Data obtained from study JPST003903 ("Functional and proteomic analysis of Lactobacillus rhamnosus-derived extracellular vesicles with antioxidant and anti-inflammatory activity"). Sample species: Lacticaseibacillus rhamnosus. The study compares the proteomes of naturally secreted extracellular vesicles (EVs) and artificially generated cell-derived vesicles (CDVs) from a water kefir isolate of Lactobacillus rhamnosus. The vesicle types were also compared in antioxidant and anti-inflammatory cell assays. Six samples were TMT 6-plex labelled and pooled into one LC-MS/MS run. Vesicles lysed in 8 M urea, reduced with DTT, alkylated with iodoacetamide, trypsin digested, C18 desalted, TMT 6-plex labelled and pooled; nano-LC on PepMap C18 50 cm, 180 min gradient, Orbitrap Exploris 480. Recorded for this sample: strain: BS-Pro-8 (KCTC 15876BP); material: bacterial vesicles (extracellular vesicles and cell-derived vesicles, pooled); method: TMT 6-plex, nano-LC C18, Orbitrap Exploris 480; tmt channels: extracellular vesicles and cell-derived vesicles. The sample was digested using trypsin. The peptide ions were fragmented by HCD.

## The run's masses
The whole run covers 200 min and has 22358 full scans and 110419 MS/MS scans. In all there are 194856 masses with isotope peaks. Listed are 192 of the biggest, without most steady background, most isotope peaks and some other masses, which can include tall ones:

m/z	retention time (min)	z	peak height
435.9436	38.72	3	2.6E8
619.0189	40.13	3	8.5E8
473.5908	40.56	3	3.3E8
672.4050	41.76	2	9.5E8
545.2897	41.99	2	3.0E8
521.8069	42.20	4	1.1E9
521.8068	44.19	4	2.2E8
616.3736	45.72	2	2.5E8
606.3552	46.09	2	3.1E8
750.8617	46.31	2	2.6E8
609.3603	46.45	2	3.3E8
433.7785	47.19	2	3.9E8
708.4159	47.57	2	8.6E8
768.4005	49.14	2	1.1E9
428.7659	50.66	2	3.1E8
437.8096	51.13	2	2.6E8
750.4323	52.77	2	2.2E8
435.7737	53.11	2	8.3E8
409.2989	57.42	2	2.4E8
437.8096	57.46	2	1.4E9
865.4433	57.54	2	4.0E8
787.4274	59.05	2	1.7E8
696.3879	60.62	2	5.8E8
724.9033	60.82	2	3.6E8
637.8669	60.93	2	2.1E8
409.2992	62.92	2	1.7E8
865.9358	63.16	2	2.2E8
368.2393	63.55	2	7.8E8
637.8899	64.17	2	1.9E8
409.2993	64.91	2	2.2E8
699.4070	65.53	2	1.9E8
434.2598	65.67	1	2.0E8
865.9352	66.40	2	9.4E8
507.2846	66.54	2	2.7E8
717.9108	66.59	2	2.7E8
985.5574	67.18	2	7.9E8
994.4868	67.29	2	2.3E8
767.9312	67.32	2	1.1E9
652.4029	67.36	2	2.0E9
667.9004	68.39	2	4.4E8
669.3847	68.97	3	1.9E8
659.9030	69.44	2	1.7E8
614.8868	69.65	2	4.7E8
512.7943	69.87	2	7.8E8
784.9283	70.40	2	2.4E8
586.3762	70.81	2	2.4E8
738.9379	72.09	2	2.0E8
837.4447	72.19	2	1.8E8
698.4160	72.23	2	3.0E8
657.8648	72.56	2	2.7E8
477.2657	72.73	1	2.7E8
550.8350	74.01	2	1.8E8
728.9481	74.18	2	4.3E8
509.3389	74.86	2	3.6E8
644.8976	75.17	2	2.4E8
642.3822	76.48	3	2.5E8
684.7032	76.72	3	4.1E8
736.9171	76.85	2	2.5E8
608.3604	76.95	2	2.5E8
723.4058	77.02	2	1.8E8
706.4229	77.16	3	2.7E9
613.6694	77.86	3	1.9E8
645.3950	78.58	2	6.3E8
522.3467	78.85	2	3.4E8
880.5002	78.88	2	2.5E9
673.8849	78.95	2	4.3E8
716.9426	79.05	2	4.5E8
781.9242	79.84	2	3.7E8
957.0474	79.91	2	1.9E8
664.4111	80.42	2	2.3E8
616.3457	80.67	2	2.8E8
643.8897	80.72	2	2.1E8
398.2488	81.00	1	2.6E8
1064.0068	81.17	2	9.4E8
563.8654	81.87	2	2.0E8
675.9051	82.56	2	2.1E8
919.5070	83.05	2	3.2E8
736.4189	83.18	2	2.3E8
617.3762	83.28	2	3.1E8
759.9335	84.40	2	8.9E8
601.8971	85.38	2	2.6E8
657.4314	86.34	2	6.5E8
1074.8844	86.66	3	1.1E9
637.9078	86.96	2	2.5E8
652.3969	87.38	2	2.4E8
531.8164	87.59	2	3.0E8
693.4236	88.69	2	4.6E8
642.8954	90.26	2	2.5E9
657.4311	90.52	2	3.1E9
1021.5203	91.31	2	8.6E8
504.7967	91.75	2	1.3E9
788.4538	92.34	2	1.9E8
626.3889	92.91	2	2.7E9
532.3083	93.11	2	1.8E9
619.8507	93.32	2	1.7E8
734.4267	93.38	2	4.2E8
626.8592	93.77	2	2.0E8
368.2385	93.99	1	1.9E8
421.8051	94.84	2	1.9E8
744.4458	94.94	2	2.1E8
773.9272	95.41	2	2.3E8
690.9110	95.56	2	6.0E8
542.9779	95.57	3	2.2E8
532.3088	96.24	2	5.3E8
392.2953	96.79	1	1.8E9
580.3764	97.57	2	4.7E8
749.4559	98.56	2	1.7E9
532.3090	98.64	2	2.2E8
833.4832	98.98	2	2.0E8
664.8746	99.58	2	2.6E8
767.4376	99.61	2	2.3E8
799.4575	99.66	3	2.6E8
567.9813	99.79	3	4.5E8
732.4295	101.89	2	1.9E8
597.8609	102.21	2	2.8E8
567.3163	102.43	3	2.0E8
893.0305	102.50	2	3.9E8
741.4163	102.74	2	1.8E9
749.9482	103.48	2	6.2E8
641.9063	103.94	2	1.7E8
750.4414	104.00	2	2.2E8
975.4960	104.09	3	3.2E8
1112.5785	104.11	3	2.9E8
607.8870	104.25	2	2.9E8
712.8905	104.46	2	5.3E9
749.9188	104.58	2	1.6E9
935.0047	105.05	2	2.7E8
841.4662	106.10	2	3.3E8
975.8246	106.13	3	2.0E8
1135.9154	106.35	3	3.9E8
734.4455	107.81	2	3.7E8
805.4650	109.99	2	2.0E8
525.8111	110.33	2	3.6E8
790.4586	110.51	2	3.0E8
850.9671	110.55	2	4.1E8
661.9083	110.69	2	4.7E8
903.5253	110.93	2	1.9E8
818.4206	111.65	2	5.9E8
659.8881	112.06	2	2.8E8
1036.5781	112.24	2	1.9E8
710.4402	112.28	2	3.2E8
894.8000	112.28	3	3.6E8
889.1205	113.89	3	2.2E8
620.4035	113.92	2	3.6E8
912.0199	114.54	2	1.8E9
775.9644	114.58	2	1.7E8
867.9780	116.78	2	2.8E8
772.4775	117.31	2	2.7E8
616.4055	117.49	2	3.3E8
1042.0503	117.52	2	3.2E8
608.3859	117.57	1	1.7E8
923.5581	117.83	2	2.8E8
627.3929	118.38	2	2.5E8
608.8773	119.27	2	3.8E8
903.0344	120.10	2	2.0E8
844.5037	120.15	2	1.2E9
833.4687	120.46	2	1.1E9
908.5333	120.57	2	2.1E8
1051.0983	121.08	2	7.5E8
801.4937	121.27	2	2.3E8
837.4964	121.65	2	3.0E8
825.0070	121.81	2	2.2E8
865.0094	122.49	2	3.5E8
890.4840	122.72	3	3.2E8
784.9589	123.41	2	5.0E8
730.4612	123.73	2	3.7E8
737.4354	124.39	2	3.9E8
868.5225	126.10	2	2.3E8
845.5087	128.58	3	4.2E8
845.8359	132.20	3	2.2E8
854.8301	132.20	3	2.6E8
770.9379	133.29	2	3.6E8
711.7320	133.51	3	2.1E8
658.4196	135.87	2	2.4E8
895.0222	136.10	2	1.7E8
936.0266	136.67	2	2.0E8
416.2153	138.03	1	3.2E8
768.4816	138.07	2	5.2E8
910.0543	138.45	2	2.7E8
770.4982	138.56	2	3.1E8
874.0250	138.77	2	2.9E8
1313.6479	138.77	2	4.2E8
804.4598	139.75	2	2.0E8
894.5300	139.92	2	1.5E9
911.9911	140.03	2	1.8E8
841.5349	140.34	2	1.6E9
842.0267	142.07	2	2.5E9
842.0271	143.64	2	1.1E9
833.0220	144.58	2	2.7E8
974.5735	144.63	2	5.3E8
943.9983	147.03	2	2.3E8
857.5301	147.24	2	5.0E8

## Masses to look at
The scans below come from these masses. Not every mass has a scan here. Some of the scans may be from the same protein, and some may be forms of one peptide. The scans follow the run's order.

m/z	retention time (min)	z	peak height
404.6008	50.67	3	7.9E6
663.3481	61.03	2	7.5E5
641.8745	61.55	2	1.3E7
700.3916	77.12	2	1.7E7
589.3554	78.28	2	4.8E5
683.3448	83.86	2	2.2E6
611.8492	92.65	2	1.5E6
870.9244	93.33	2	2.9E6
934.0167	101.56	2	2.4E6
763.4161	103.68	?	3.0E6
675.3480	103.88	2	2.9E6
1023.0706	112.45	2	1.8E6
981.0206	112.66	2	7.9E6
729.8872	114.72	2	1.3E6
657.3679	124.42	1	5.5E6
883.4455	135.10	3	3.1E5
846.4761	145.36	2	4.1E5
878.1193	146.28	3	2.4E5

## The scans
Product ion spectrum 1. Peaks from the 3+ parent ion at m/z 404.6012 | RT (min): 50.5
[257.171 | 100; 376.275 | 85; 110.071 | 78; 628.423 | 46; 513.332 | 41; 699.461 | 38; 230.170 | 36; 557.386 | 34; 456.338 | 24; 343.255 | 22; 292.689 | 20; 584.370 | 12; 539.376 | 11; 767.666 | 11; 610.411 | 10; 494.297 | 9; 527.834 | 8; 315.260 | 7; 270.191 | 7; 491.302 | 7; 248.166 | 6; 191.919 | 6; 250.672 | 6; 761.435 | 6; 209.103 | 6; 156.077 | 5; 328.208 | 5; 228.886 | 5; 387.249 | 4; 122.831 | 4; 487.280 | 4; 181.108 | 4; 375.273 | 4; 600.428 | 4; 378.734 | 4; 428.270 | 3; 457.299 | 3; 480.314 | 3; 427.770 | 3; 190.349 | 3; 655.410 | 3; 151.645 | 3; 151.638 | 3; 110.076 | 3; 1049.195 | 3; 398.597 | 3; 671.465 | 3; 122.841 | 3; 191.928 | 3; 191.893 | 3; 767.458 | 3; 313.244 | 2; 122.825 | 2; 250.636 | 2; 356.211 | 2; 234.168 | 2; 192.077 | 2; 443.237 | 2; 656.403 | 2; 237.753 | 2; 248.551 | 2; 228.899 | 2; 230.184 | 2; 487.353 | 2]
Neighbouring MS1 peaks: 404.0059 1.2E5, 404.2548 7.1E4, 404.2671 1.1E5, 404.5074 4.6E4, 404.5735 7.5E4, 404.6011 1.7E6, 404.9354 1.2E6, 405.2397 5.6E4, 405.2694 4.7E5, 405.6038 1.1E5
ID: [TMT6plex]-IITAAHK[TMT6plex] (0.99)
Assigned peaks:
* 110.071 = immonium H
* 181.108 = AH-CO internal
* 209.103 = AH internal
* 230.170 = intact tag
* 257.171 = y2++
* 292.689 = y3++
* 315.260 = a1
* 328.208 = y4++
* 343.255 = b1
* 376.275 = y1
* 378.734 = y5++
* 398.597 = precursor-H2O+++
* 456.338 = b2
* 513.332 = y2
* 539.376 = b3-H2O
* 557.386 = b3
* 584.370 = y3
* 600.428 = a4
* 610.411 = b4-H2O
* 628.423 = b4
* 655.410 = y4
* 671.465 = a5
* 699.461 = b5

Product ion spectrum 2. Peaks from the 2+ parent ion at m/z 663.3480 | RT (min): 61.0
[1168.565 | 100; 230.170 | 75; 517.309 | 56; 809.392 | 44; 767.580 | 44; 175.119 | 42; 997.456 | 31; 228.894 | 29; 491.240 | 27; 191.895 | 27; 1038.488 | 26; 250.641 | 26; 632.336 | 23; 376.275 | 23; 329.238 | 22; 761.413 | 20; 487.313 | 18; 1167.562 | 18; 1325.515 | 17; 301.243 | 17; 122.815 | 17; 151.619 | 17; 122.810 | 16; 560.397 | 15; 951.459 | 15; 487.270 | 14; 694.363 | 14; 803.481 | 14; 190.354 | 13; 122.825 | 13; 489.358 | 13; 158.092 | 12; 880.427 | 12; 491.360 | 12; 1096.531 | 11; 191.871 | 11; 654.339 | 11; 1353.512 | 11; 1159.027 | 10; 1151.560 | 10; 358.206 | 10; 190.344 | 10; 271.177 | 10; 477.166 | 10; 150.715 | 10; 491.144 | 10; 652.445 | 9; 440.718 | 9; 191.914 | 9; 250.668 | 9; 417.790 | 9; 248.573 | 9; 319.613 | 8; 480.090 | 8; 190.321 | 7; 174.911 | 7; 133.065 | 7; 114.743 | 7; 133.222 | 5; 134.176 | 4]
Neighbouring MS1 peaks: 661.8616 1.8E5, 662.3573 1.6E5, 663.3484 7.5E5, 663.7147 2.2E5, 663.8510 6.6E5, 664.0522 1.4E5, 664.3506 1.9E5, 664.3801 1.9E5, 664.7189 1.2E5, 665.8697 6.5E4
ID: [TMT6plex]-VYSDDAASIR (0.99)
Assigned peaks:
* 158.092 = y1-NH3
* 175.119 = y1
* 230.170 = intact tag
* 250.641 = y5-NH3++
* 271.177 = y2-NH3
* 301.243 = a1
* 329.238 = b1
* 358.206 = y3-NH3
* 517.309 = y5
* 632.336 = y6
* 654.339 = precursor-H2O++
* 694.363 = b4
* 809.392 = b5
* 880.427 = b6
* 951.459 = b7
* 997.456 = y9
* 1038.488 = b8
* 1151.560 = b9

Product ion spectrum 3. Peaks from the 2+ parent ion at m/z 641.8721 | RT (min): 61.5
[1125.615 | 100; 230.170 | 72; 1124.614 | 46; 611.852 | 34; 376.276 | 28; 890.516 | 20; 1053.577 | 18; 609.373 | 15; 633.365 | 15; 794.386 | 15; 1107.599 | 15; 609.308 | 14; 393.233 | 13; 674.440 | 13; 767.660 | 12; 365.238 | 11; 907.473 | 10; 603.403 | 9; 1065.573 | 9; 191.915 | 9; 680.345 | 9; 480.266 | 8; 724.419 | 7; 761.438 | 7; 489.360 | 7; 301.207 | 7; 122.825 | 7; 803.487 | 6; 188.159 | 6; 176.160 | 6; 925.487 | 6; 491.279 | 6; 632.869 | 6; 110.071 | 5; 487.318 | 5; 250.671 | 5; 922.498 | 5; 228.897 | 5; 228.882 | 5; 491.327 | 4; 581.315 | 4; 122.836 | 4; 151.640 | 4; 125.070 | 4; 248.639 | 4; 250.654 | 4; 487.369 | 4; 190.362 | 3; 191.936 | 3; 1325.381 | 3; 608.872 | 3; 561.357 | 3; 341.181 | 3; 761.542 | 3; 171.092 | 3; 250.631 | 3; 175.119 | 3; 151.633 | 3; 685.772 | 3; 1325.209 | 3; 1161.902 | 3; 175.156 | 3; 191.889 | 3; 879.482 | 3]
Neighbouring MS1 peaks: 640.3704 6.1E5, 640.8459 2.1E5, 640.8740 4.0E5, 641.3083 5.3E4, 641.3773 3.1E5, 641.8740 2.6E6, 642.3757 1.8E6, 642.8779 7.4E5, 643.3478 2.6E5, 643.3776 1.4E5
ID: [TMT6plex]-YSEANLK[TMT6plex] (0.99)
Assigned peaks:
* 230.170 = intact tag
* 365.238 = a1
* 376.276 = y1
* 393.233 = b1
* 480.266 = b2
* 489.360 = y2
* 581.315 = a3
* 603.403 = y3
* 609.308 = b3
* 632.869 = precursor-H2O++
* 633.365 = precursor-NH3++
* 674.440 = y4
* 680.345 = b4
* 794.386 = b5
* 803.487 = y5
* 879.482 = a6
* 890.516 = y6
* 907.473 = b6

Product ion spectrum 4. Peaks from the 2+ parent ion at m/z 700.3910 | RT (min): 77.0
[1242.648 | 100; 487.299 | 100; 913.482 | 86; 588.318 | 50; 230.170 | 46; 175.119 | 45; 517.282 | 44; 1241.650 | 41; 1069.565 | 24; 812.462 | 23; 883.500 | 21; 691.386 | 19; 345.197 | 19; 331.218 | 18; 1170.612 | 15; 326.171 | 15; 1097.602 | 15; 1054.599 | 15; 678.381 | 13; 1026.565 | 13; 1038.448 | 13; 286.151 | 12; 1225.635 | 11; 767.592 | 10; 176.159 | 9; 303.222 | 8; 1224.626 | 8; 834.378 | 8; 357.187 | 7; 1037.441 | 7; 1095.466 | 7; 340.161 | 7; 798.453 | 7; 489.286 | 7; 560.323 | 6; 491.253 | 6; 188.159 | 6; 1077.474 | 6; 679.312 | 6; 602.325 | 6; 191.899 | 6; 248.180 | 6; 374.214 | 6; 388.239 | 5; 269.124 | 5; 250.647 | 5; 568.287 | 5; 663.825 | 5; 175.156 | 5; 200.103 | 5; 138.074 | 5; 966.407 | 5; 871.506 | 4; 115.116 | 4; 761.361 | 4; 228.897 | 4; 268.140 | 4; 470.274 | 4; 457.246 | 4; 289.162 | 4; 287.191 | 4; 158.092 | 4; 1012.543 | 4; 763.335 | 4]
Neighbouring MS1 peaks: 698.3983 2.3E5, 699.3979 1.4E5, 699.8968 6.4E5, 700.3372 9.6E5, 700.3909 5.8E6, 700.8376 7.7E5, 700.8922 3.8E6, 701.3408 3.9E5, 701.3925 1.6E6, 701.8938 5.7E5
ID: [TMT6plex]-TGEAPLDLAQR (0.99)
Assigned peaks:
* 158.092 = y1-NH3
* 175.119 = y1
* 200.103 = AQ internal
* 230.170 = intact tag
* 286.151 = y2-NH3
* 303.222 = a1
* 326.171 = PLD internal
* 331.218 = b1
* 357.187 = y3-NH3
* 374.214 = y3
* 388.239 = b2
* 470.274 = y4-NH3
* 487.299 = y4
* 489.286 = a3
* 517.282 = b3
* 560.323 = a4
* 588.318 = b4
* 602.325 = y5
* 691.386 = precursor-H2O++
* 798.453 = b6
* 812.462 = y7
* 883.500 = y8
* 913.482 = b7
* 1012.543 = y9
* 1026.565 = b8
* 1069.565 = y10
* 1097.602 = b9

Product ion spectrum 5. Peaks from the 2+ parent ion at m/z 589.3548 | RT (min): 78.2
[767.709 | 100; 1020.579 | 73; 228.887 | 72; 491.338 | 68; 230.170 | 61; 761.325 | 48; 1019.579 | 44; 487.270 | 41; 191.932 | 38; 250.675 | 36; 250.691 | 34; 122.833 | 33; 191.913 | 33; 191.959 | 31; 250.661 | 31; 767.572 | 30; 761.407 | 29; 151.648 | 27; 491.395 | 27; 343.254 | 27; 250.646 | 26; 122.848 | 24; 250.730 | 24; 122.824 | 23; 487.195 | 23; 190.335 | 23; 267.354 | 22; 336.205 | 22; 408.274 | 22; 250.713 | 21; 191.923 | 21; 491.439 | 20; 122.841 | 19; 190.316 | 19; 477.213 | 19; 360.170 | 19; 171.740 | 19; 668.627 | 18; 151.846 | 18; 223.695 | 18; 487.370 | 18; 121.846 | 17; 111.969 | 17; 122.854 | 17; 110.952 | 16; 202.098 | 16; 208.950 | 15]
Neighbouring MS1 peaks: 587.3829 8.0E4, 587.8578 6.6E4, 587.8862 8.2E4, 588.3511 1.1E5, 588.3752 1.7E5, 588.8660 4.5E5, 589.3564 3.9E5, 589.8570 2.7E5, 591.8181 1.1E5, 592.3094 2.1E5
ID: unknown

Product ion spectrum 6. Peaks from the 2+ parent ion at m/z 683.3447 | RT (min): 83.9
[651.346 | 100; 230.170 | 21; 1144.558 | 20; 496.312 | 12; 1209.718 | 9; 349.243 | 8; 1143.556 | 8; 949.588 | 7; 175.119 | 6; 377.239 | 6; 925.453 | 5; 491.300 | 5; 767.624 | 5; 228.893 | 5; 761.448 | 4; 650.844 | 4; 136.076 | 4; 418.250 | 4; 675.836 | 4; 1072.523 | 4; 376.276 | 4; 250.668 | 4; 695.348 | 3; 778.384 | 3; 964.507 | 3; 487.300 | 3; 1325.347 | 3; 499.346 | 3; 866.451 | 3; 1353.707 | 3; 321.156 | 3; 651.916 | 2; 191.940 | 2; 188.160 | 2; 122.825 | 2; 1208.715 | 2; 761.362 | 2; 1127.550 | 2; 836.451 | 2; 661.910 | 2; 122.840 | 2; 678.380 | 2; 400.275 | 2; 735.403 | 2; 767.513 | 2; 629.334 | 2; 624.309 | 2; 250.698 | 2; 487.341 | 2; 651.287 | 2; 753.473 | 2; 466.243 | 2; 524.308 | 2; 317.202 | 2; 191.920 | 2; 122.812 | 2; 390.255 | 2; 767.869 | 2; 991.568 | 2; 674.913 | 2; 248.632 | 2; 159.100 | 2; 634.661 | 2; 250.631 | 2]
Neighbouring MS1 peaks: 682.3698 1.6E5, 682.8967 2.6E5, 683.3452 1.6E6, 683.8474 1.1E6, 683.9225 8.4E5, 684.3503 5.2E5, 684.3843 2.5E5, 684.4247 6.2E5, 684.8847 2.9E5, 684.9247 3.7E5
ID: [TMT6plex]-FFM[Oxidation]AGTQYR (0.90)
Assigned peaks:
* 136.076 = immonium Y
* 175.119 = y1
* 230.170 = intact tag
* 321.156 = y2-NH3
* 349.243 = a1
* 377.239 = b1
* 466.243 = y3
* 496.312 = a2
* 524.308 = b2
* 624.309 = y5
* 651.346 = precursor-CH4SO++
* 678.380 = b4-CH4SO
* 695.348 = y6
* 735.403 = b5-CH4SO
* 778.384 = y7-CH4SO
* 836.451 = b6-CH4SO
* 925.453 = y8-CH4SO
* 964.507 = b7-CH4SO

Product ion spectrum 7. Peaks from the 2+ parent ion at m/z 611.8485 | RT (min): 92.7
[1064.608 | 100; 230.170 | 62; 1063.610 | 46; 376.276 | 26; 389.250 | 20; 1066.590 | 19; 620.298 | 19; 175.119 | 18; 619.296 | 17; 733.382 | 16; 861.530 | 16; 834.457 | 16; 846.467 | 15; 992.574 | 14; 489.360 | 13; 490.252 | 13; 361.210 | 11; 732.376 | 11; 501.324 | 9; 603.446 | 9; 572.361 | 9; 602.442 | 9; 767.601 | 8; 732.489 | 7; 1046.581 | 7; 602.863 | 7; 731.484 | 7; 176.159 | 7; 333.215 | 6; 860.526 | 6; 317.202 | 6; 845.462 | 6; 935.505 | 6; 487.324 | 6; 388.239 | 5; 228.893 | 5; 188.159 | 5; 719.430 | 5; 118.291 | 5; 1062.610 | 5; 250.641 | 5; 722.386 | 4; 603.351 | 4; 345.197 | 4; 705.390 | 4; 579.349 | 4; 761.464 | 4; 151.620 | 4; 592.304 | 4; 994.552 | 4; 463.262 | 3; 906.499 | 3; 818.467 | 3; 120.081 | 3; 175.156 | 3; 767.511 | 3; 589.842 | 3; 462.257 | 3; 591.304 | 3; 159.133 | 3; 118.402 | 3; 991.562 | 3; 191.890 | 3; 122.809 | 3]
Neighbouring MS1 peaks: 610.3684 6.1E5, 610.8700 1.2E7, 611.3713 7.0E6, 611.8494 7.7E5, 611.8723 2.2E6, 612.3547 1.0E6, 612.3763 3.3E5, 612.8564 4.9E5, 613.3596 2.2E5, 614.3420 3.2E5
ID: [TMT6plex]-SAIAFDTIR (0.90)
Assigned peaks:
* 120.081 = immonium F
* 175.119 = y1
* 230.170 = intact tag
* 317.202 = b1
* 388.239 = b2
* 389.250 = y3
* 501.324 = b3
* 572.361 = b4
* 719.430 = b5
* 722.386 = y6
* 834.457 = b6
* 906.499 = y8
* 935.505 = b7

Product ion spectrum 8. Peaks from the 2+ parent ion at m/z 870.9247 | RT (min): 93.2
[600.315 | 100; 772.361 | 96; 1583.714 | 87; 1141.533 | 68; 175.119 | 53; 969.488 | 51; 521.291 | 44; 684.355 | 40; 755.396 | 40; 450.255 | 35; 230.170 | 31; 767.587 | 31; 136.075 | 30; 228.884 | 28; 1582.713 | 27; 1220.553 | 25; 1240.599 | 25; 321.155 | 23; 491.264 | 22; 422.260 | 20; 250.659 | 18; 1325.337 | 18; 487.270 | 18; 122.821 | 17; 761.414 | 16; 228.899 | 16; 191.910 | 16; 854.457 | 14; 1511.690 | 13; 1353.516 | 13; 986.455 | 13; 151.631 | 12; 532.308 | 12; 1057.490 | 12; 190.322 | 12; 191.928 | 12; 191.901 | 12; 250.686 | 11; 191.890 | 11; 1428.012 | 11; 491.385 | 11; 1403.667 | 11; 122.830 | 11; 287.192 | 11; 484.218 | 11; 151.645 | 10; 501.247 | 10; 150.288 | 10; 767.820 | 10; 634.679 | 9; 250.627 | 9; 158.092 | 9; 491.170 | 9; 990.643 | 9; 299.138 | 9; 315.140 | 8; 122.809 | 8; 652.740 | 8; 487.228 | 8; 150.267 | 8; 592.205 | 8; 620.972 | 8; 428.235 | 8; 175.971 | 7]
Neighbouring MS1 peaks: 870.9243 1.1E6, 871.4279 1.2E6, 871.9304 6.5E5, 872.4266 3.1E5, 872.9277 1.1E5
ID: [TMT6plex]-GYAYAVDGDVYYR (0.99)
Assigned peaks:
* 136.075 = immonium Y
* 158.092 = y1-NH3
* 175.119 = y1
* 230.170 = intact tag
* 287.192 = b1
* 321.155 = y2-NH3
* 422.260 = a2
* 450.255 = b2
* 484.218 = y3-NH3
* 501.247 = y3
* 521.291 = b3
* 600.315 = y4
* 684.355 = b4
* 755.396 = b5
* 772.361 = y6
* 854.457 = b6
* 969.488 = b7
* 986.455 = y8
* 1057.490 = y9
* 1141.533 = b9
* 1220.553 = y10
* 1240.599 = b10
* 1403.667 = b11

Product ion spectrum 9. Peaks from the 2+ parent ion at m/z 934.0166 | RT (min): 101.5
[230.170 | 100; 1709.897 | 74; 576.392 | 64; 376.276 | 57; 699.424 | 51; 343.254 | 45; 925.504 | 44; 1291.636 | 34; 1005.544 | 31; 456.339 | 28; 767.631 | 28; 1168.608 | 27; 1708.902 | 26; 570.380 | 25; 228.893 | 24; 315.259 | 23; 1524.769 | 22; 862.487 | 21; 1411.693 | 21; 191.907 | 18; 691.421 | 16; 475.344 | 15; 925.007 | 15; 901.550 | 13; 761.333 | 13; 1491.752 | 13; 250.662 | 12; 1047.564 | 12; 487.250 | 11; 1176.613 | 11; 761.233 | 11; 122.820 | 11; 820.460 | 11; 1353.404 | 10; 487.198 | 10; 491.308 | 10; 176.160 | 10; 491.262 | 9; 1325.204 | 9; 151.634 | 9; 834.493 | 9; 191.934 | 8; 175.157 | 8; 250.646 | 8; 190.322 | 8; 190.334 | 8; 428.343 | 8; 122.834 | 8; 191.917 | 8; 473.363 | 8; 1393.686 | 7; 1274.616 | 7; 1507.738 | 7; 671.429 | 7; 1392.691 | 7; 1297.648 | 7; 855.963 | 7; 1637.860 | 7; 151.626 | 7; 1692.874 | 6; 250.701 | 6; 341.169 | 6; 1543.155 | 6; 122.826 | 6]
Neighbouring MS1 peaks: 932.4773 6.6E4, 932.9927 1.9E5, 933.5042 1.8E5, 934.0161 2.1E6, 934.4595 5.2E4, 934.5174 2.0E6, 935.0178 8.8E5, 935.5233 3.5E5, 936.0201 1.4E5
ID: [TMT6plex]-LLNEYANEDTVK[TMT6plex] (0.99)
Assigned peaks:
* 230.170 = intact tag
* 315.259 = a1
* 343.254 = b1
* 376.276 = y1
* 428.343 = a2
* 456.339 = b2
* 475.344 = y2
* 570.380 = b3
* 576.392 = y3
* 671.429 = a4
* 691.421 = y4
* 699.424 = b4
* 820.460 = y5
* 834.493 = a5
* 862.487 = b5
* 925.007 = precursor-H2O++
* 925.504 = precursor-NH3++
* 1005.544 = y7
* 1047.564 = b7
* 1168.608 = y8
* 1176.613 = b8
* 1274.616 = b9-NH3
* 1291.636 = b9
* 1297.648 = y9
* 1392.691 = b10
* 1393.686 = y10-H2O
* 1411.693 = y10
* 1491.752 = b11
* 1507.738 = y11-NH3
* 1524.769 = y11

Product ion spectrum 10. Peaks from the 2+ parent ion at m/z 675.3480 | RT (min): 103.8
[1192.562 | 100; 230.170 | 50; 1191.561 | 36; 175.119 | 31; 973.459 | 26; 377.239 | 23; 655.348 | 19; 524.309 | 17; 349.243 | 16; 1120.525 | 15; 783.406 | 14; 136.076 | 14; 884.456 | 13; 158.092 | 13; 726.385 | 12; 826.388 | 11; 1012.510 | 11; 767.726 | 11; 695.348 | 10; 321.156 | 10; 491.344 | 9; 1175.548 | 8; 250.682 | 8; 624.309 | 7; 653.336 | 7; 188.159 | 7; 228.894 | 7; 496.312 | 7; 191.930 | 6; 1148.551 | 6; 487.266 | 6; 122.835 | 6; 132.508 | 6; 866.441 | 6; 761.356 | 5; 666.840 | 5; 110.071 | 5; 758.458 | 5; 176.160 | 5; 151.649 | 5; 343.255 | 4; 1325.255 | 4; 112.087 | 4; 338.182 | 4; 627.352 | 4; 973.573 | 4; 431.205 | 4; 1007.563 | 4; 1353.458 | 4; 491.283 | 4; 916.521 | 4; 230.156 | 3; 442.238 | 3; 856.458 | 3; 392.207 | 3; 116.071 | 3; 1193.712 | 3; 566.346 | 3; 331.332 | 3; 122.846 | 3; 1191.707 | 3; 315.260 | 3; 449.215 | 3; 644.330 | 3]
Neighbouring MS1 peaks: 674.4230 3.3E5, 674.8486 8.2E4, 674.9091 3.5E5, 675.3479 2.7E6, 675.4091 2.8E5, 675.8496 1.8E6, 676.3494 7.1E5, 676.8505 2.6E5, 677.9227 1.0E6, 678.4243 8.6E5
Relative to scan 6, this peptide measures about 15.99 Da lighter. Shared peaks include scan 6's b1, b2, y1, y5 and y6.
ID: [TMT6plex]-FFMAGTQYR (0.99)
Assigned peaks:
* 112.087 = immonium R-NH3
* 136.076 = immonium Y
* 158.092 = y1-NH3
* 175.119 = y1
* 230.170 = intact tag
* 321.156 = y2-NH3
* 338.182 = y2
* 349.243 = a1
* 377.239 = b1
* 449.215 = y3-NH3
* 496.312 = a2
* 524.309 = b2
* 624.309 = y5
* 627.352 = a3
* 655.348 = b3
* 666.840 = precursor-NH3++
* 695.348 = y6
* 726.385 = b4
* 783.406 = b5
* 826.388 = y7
* 856.458 = a6
* 866.441 = b6-H2O
* 884.456 = b6
* 973.459 = y8
* 1012.510 = b7

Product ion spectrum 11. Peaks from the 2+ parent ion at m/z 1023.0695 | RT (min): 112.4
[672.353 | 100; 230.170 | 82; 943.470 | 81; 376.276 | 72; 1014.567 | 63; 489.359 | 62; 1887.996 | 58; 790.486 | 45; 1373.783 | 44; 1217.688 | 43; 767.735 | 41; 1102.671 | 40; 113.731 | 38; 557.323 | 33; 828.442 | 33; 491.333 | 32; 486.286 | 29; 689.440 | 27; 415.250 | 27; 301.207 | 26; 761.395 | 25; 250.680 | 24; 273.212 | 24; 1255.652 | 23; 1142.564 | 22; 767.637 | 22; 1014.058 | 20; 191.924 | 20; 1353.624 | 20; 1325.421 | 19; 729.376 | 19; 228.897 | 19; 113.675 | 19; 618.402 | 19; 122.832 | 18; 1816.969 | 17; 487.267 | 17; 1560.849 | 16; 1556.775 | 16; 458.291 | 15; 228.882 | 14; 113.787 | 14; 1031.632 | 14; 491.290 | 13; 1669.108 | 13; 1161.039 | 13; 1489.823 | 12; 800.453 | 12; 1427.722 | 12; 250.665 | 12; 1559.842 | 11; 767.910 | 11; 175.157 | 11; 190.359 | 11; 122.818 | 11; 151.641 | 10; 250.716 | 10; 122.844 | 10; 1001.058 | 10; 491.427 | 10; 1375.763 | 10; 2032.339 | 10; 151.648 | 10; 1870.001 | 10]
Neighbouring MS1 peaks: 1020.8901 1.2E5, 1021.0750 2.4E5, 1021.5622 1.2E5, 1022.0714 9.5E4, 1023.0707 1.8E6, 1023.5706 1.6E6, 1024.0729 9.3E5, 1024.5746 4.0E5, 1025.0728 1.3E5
ID: [TMT6plex]-ANAADGVDAQITAELK[TMT6plex] (0.99)
Assigned peaks:
* 230.170 = intact tag
* 273.212 = a1
* 301.207 = b1
* 376.276 = y1
* 415.250 = b2
* 458.291 = a3
* 486.286 = b3
* 489.359 = y2
* 557.323 = b4
* 618.402 = y3
* 672.353 = b5
* 689.440 = y4
* 729.376 = b6
* 790.486 = y5
* 828.442 = b7
* 943.470 = b8
* 1014.058 = precursor-H2O++
* 1031.632 = y7
* 1102.671 = y8
* 1142.564 = b10
* 1217.688 = y9
* 1255.652 = b11
* 1373.783 = y11
* 1427.722 = b13
* 1556.775 = b14
* 1559.842 = y13
* 1560.849 = y13 isotope

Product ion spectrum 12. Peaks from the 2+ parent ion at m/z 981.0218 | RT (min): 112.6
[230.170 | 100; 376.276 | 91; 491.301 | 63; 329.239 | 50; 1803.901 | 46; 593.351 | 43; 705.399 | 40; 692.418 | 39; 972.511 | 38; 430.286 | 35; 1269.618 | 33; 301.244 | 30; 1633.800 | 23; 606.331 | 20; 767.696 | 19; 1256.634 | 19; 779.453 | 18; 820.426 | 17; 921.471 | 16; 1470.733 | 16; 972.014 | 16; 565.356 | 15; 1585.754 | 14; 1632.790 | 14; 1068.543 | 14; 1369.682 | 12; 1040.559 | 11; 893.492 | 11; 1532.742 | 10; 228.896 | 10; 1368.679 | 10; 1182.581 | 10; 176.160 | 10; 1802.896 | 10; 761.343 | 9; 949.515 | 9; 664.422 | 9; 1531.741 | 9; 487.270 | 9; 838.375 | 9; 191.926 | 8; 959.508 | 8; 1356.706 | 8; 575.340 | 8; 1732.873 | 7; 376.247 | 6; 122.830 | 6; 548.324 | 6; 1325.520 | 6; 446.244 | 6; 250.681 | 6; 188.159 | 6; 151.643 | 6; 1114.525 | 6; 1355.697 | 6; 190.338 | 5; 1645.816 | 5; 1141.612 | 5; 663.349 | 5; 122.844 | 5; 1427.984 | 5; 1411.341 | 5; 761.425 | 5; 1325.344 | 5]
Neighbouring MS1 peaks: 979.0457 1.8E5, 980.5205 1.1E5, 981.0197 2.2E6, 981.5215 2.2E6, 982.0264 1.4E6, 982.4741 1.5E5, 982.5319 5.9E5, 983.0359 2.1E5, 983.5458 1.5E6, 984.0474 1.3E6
ID: [TMT6plex]-VTYVSNFTDVDDK[TMT6plex] (0.99)
Assigned peaks:
* 230.170 = intact tag
* 301.244 = a1
* 329.239 = b1
* 376.276 = y1
* 430.286 = b2
* 491.301 = y2
* 565.356 = a3
* 575.340 = b3-H2O
* 593.351 = b3
* 606.331 = y3
* 664.422 = a4
* 692.418 = b4
* 705.399 = y4
* 779.453 = b5
* 820.426 = y5
* 893.492 = b6
* 921.471 = y6
* 972.014 = precursor-H2O++
* 972.511 = precursor-NH3++
* 1040.559 = b7
* 1068.543 = y7
* 1141.612 = b8
* 1182.581 = y8
* 1256.634 = b9
* 1269.618 = y9
* 1355.697 = b10
* 1356.706 = b10 isotope
* 1368.679 = y10
* 1369.682 = y10 isotope
* 1470.733 = b11
* 1531.741 = y11
* 1532.742 = y11 isotope
* 1585.754 = b12
* 1632.790 = y12
* 1633.800 = y12 isotope

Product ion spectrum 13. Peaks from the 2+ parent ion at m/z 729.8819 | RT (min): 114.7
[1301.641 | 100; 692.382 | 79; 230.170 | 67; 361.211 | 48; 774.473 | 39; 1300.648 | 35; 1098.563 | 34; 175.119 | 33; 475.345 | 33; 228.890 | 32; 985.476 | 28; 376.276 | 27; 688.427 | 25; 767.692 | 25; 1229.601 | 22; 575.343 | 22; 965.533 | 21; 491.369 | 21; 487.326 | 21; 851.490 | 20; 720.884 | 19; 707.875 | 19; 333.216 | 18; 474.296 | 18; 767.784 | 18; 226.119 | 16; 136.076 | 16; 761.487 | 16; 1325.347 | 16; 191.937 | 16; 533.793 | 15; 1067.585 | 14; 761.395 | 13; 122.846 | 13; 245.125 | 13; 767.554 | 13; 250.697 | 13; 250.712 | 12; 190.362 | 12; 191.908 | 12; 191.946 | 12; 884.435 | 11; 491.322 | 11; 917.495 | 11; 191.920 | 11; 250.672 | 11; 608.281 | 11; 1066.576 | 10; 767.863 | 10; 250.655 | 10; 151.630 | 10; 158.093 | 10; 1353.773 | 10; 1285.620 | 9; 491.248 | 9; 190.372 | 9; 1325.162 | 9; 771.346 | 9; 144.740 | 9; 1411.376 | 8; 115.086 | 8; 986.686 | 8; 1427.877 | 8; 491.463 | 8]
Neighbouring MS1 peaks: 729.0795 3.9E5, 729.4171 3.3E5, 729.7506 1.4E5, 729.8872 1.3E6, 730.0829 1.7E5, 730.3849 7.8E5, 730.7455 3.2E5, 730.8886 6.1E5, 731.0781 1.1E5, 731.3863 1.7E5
ID: [TMT6plex]-MLTLYNTMSR (0.90)
Assigned peaks:
* 136.076 = immonium Y
* 158.093 = y1-NH3
* 175.119 = y1
* 230.170 = intact tag
* 245.125 = y2-NH3
* 333.216 = a1
* 361.211 = b1
* 474.296 = b2
* 575.343 = b3
* 608.281 = y5
* 688.427 = b4
* 720.884 = precursor-H2O++
* 771.346 = y6
* 851.490 = b5
* 884.435 = y7
* 965.533 = b6
* 985.476 = y8
* 1066.576 = b7
* 1098.563 = y9

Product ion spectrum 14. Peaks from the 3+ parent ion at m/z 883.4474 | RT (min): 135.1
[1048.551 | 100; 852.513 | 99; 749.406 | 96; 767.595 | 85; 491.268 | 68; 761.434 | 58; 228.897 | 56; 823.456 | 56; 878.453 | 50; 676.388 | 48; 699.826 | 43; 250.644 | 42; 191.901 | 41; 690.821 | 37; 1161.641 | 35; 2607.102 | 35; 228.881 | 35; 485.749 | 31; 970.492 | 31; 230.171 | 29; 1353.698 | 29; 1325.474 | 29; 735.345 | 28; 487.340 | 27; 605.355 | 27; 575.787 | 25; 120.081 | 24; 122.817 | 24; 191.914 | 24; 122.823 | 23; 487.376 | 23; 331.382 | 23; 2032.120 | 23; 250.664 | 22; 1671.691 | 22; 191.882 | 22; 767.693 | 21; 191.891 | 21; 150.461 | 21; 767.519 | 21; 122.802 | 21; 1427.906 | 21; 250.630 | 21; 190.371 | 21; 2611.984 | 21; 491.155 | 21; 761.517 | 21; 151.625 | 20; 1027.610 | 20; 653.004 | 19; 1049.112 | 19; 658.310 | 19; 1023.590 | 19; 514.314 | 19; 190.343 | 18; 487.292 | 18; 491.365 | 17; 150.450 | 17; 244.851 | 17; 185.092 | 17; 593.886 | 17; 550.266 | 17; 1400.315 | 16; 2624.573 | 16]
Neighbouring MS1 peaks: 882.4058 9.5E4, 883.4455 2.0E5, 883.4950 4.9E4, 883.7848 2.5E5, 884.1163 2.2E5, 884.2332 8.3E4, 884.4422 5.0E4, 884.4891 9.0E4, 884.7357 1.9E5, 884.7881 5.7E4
ID: [TMT6plex]-FIDAFM[Oxidation]EDTTALGIEPATAHPR (0.90)
Assigned peaks:
* 120.081 = immonium F
* 230.171 = intact tag
* 605.355 = b3
* 676.388 = b4
* 749.406 = y7
* 823.456 = b5
* 878.453 = y8
* 970.492 = b6
* 1048.551 = y10
* 1161.641 = y11

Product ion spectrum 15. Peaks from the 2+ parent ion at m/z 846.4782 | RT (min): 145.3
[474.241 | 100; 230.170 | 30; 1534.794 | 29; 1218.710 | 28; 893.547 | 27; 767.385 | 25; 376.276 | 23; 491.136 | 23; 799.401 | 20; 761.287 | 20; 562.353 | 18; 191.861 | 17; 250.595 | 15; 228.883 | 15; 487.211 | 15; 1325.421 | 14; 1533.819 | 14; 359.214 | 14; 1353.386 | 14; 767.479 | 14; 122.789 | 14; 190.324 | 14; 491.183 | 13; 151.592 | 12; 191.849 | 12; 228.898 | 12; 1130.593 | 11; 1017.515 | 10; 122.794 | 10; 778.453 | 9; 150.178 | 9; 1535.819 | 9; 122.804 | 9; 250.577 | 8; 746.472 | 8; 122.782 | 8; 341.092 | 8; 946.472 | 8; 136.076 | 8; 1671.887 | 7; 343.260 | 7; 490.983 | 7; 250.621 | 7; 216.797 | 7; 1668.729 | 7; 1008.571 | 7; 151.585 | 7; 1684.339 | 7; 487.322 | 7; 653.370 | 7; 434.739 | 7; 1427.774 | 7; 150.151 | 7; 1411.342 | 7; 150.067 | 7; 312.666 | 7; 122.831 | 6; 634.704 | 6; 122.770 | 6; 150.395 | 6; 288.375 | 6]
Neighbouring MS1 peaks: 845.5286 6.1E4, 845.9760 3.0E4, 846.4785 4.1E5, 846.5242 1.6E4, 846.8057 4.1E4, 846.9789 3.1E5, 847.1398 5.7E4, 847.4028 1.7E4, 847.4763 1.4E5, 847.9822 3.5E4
ID: [TMT6plex]-EDPIDFALWK[TMT6plex] (0.99)
Assigned peaks:
* 230.170 = intact tag
* 359.214 = b1
* 376.276 = y1
* 474.241 = b2
* 562.353 = y2
* 746.472 = y4
* 799.401 = b5
* 893.547 = y5
* 946.472 = b6
* 1008.571 = y6
* 1017.515 = b7
* 1130.593 = b8
* 1218.710 = y8

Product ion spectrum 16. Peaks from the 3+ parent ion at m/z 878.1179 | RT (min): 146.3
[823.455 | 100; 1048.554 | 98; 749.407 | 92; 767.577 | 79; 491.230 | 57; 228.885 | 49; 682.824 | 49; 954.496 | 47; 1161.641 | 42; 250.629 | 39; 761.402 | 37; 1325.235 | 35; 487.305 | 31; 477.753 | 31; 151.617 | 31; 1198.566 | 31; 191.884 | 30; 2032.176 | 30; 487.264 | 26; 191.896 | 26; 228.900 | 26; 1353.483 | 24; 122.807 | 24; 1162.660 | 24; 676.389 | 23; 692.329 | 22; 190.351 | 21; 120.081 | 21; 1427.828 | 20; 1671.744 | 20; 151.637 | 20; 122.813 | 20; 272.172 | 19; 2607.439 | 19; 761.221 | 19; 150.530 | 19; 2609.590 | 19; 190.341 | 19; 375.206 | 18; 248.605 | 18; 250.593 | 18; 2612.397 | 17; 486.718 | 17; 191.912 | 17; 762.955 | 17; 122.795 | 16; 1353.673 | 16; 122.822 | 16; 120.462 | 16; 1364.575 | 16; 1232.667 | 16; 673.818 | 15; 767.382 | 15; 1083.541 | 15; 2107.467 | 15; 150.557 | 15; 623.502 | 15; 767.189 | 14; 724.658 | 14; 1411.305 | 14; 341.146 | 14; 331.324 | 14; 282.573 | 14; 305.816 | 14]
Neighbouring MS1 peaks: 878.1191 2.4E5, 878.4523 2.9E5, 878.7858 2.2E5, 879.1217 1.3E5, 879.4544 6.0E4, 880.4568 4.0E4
Compared with scan 14, this peptide measures about 15.99 Da lighter. Recurring here: that scan's b4, b5, y7, y10 and y11. Shifted by that mass: scan 14's b6 to 954.496.
ID: [TMT6plex]-FIDAFMEDTTALGIEPATAHPR (0.90)
Assigned peaks:
* 120.081 = immonium F
* 272.172 = y2
* 375.206 = y7++
* 487.264 = y9-H2O++
* 676.389 = b4
* 749.407 = y7
* 823.455 = b5
* 954.496 = b6
* 1048.554 = y10
* 1083.541 = b7
* 1161.641 = y11
* 1198.566 = b8
* 1232.667 = y12

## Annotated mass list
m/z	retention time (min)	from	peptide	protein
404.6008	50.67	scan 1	[TMT6plex]-IITAAHK[TMT6plex]	cysS
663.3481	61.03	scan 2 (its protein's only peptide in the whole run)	[TMT6plex]-VYSDDAASIR	N-acetylmuramidase (A0A5P5ZBA0) (rests on one peptide)
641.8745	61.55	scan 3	[TMT6plex]-YSEANLK[TMT6plex]	cysS
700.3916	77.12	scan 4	[TMT6plex]-TGEAPLDLAQR	cysS
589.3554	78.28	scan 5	unassigned	-
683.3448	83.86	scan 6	[TMT6plex]-FFM[Oxidation]AGTQYR	cysS
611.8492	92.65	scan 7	[TMT6plex]-SAIAFDTIR	cysS
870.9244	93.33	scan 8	[TMT6plex]-GYAYAVDGDVYYR	cysS
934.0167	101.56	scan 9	[TMT6plex]-LLNEYANEDTVK[TMT6plex]	cysS
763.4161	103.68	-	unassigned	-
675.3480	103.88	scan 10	[TMT6plex]-FFMAGTQYR	cysS
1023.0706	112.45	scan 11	[TMT6plex]-ANAADGVDAQITAELK[TMT6plex]	cysS
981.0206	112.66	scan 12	[TMT6plex]-VTYVSNFTDVDDK[TMT6plex]	cysS
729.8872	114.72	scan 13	[TMT6plex]-MLTLYNTMSR	cysS
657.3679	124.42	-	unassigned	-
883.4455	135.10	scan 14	[TMT6plex]-FIDAFM[Oxidation]EDTTALGIEPATAHPR	cysS
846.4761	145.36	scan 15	[TMT6plex]-EDPIDFALWK[TMT6plex]	cysS
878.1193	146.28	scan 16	[TMT6plex]-FIDAFMEDTTALGIEPATAHPR	cysS

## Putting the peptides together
- Scans 1, 3, 4, 6, 7, 8, 9, 10, 11, 12, 13, 14, 15 and 16: 12 peptides of Cysteine--tRNA ligase (cysS, A0A508YYM5). These scans cover residues 1-10, 43-51, 61-113, 132-144, 179-188, 296-304, 309-315, 336-351 and 380-391 of its 468 residues.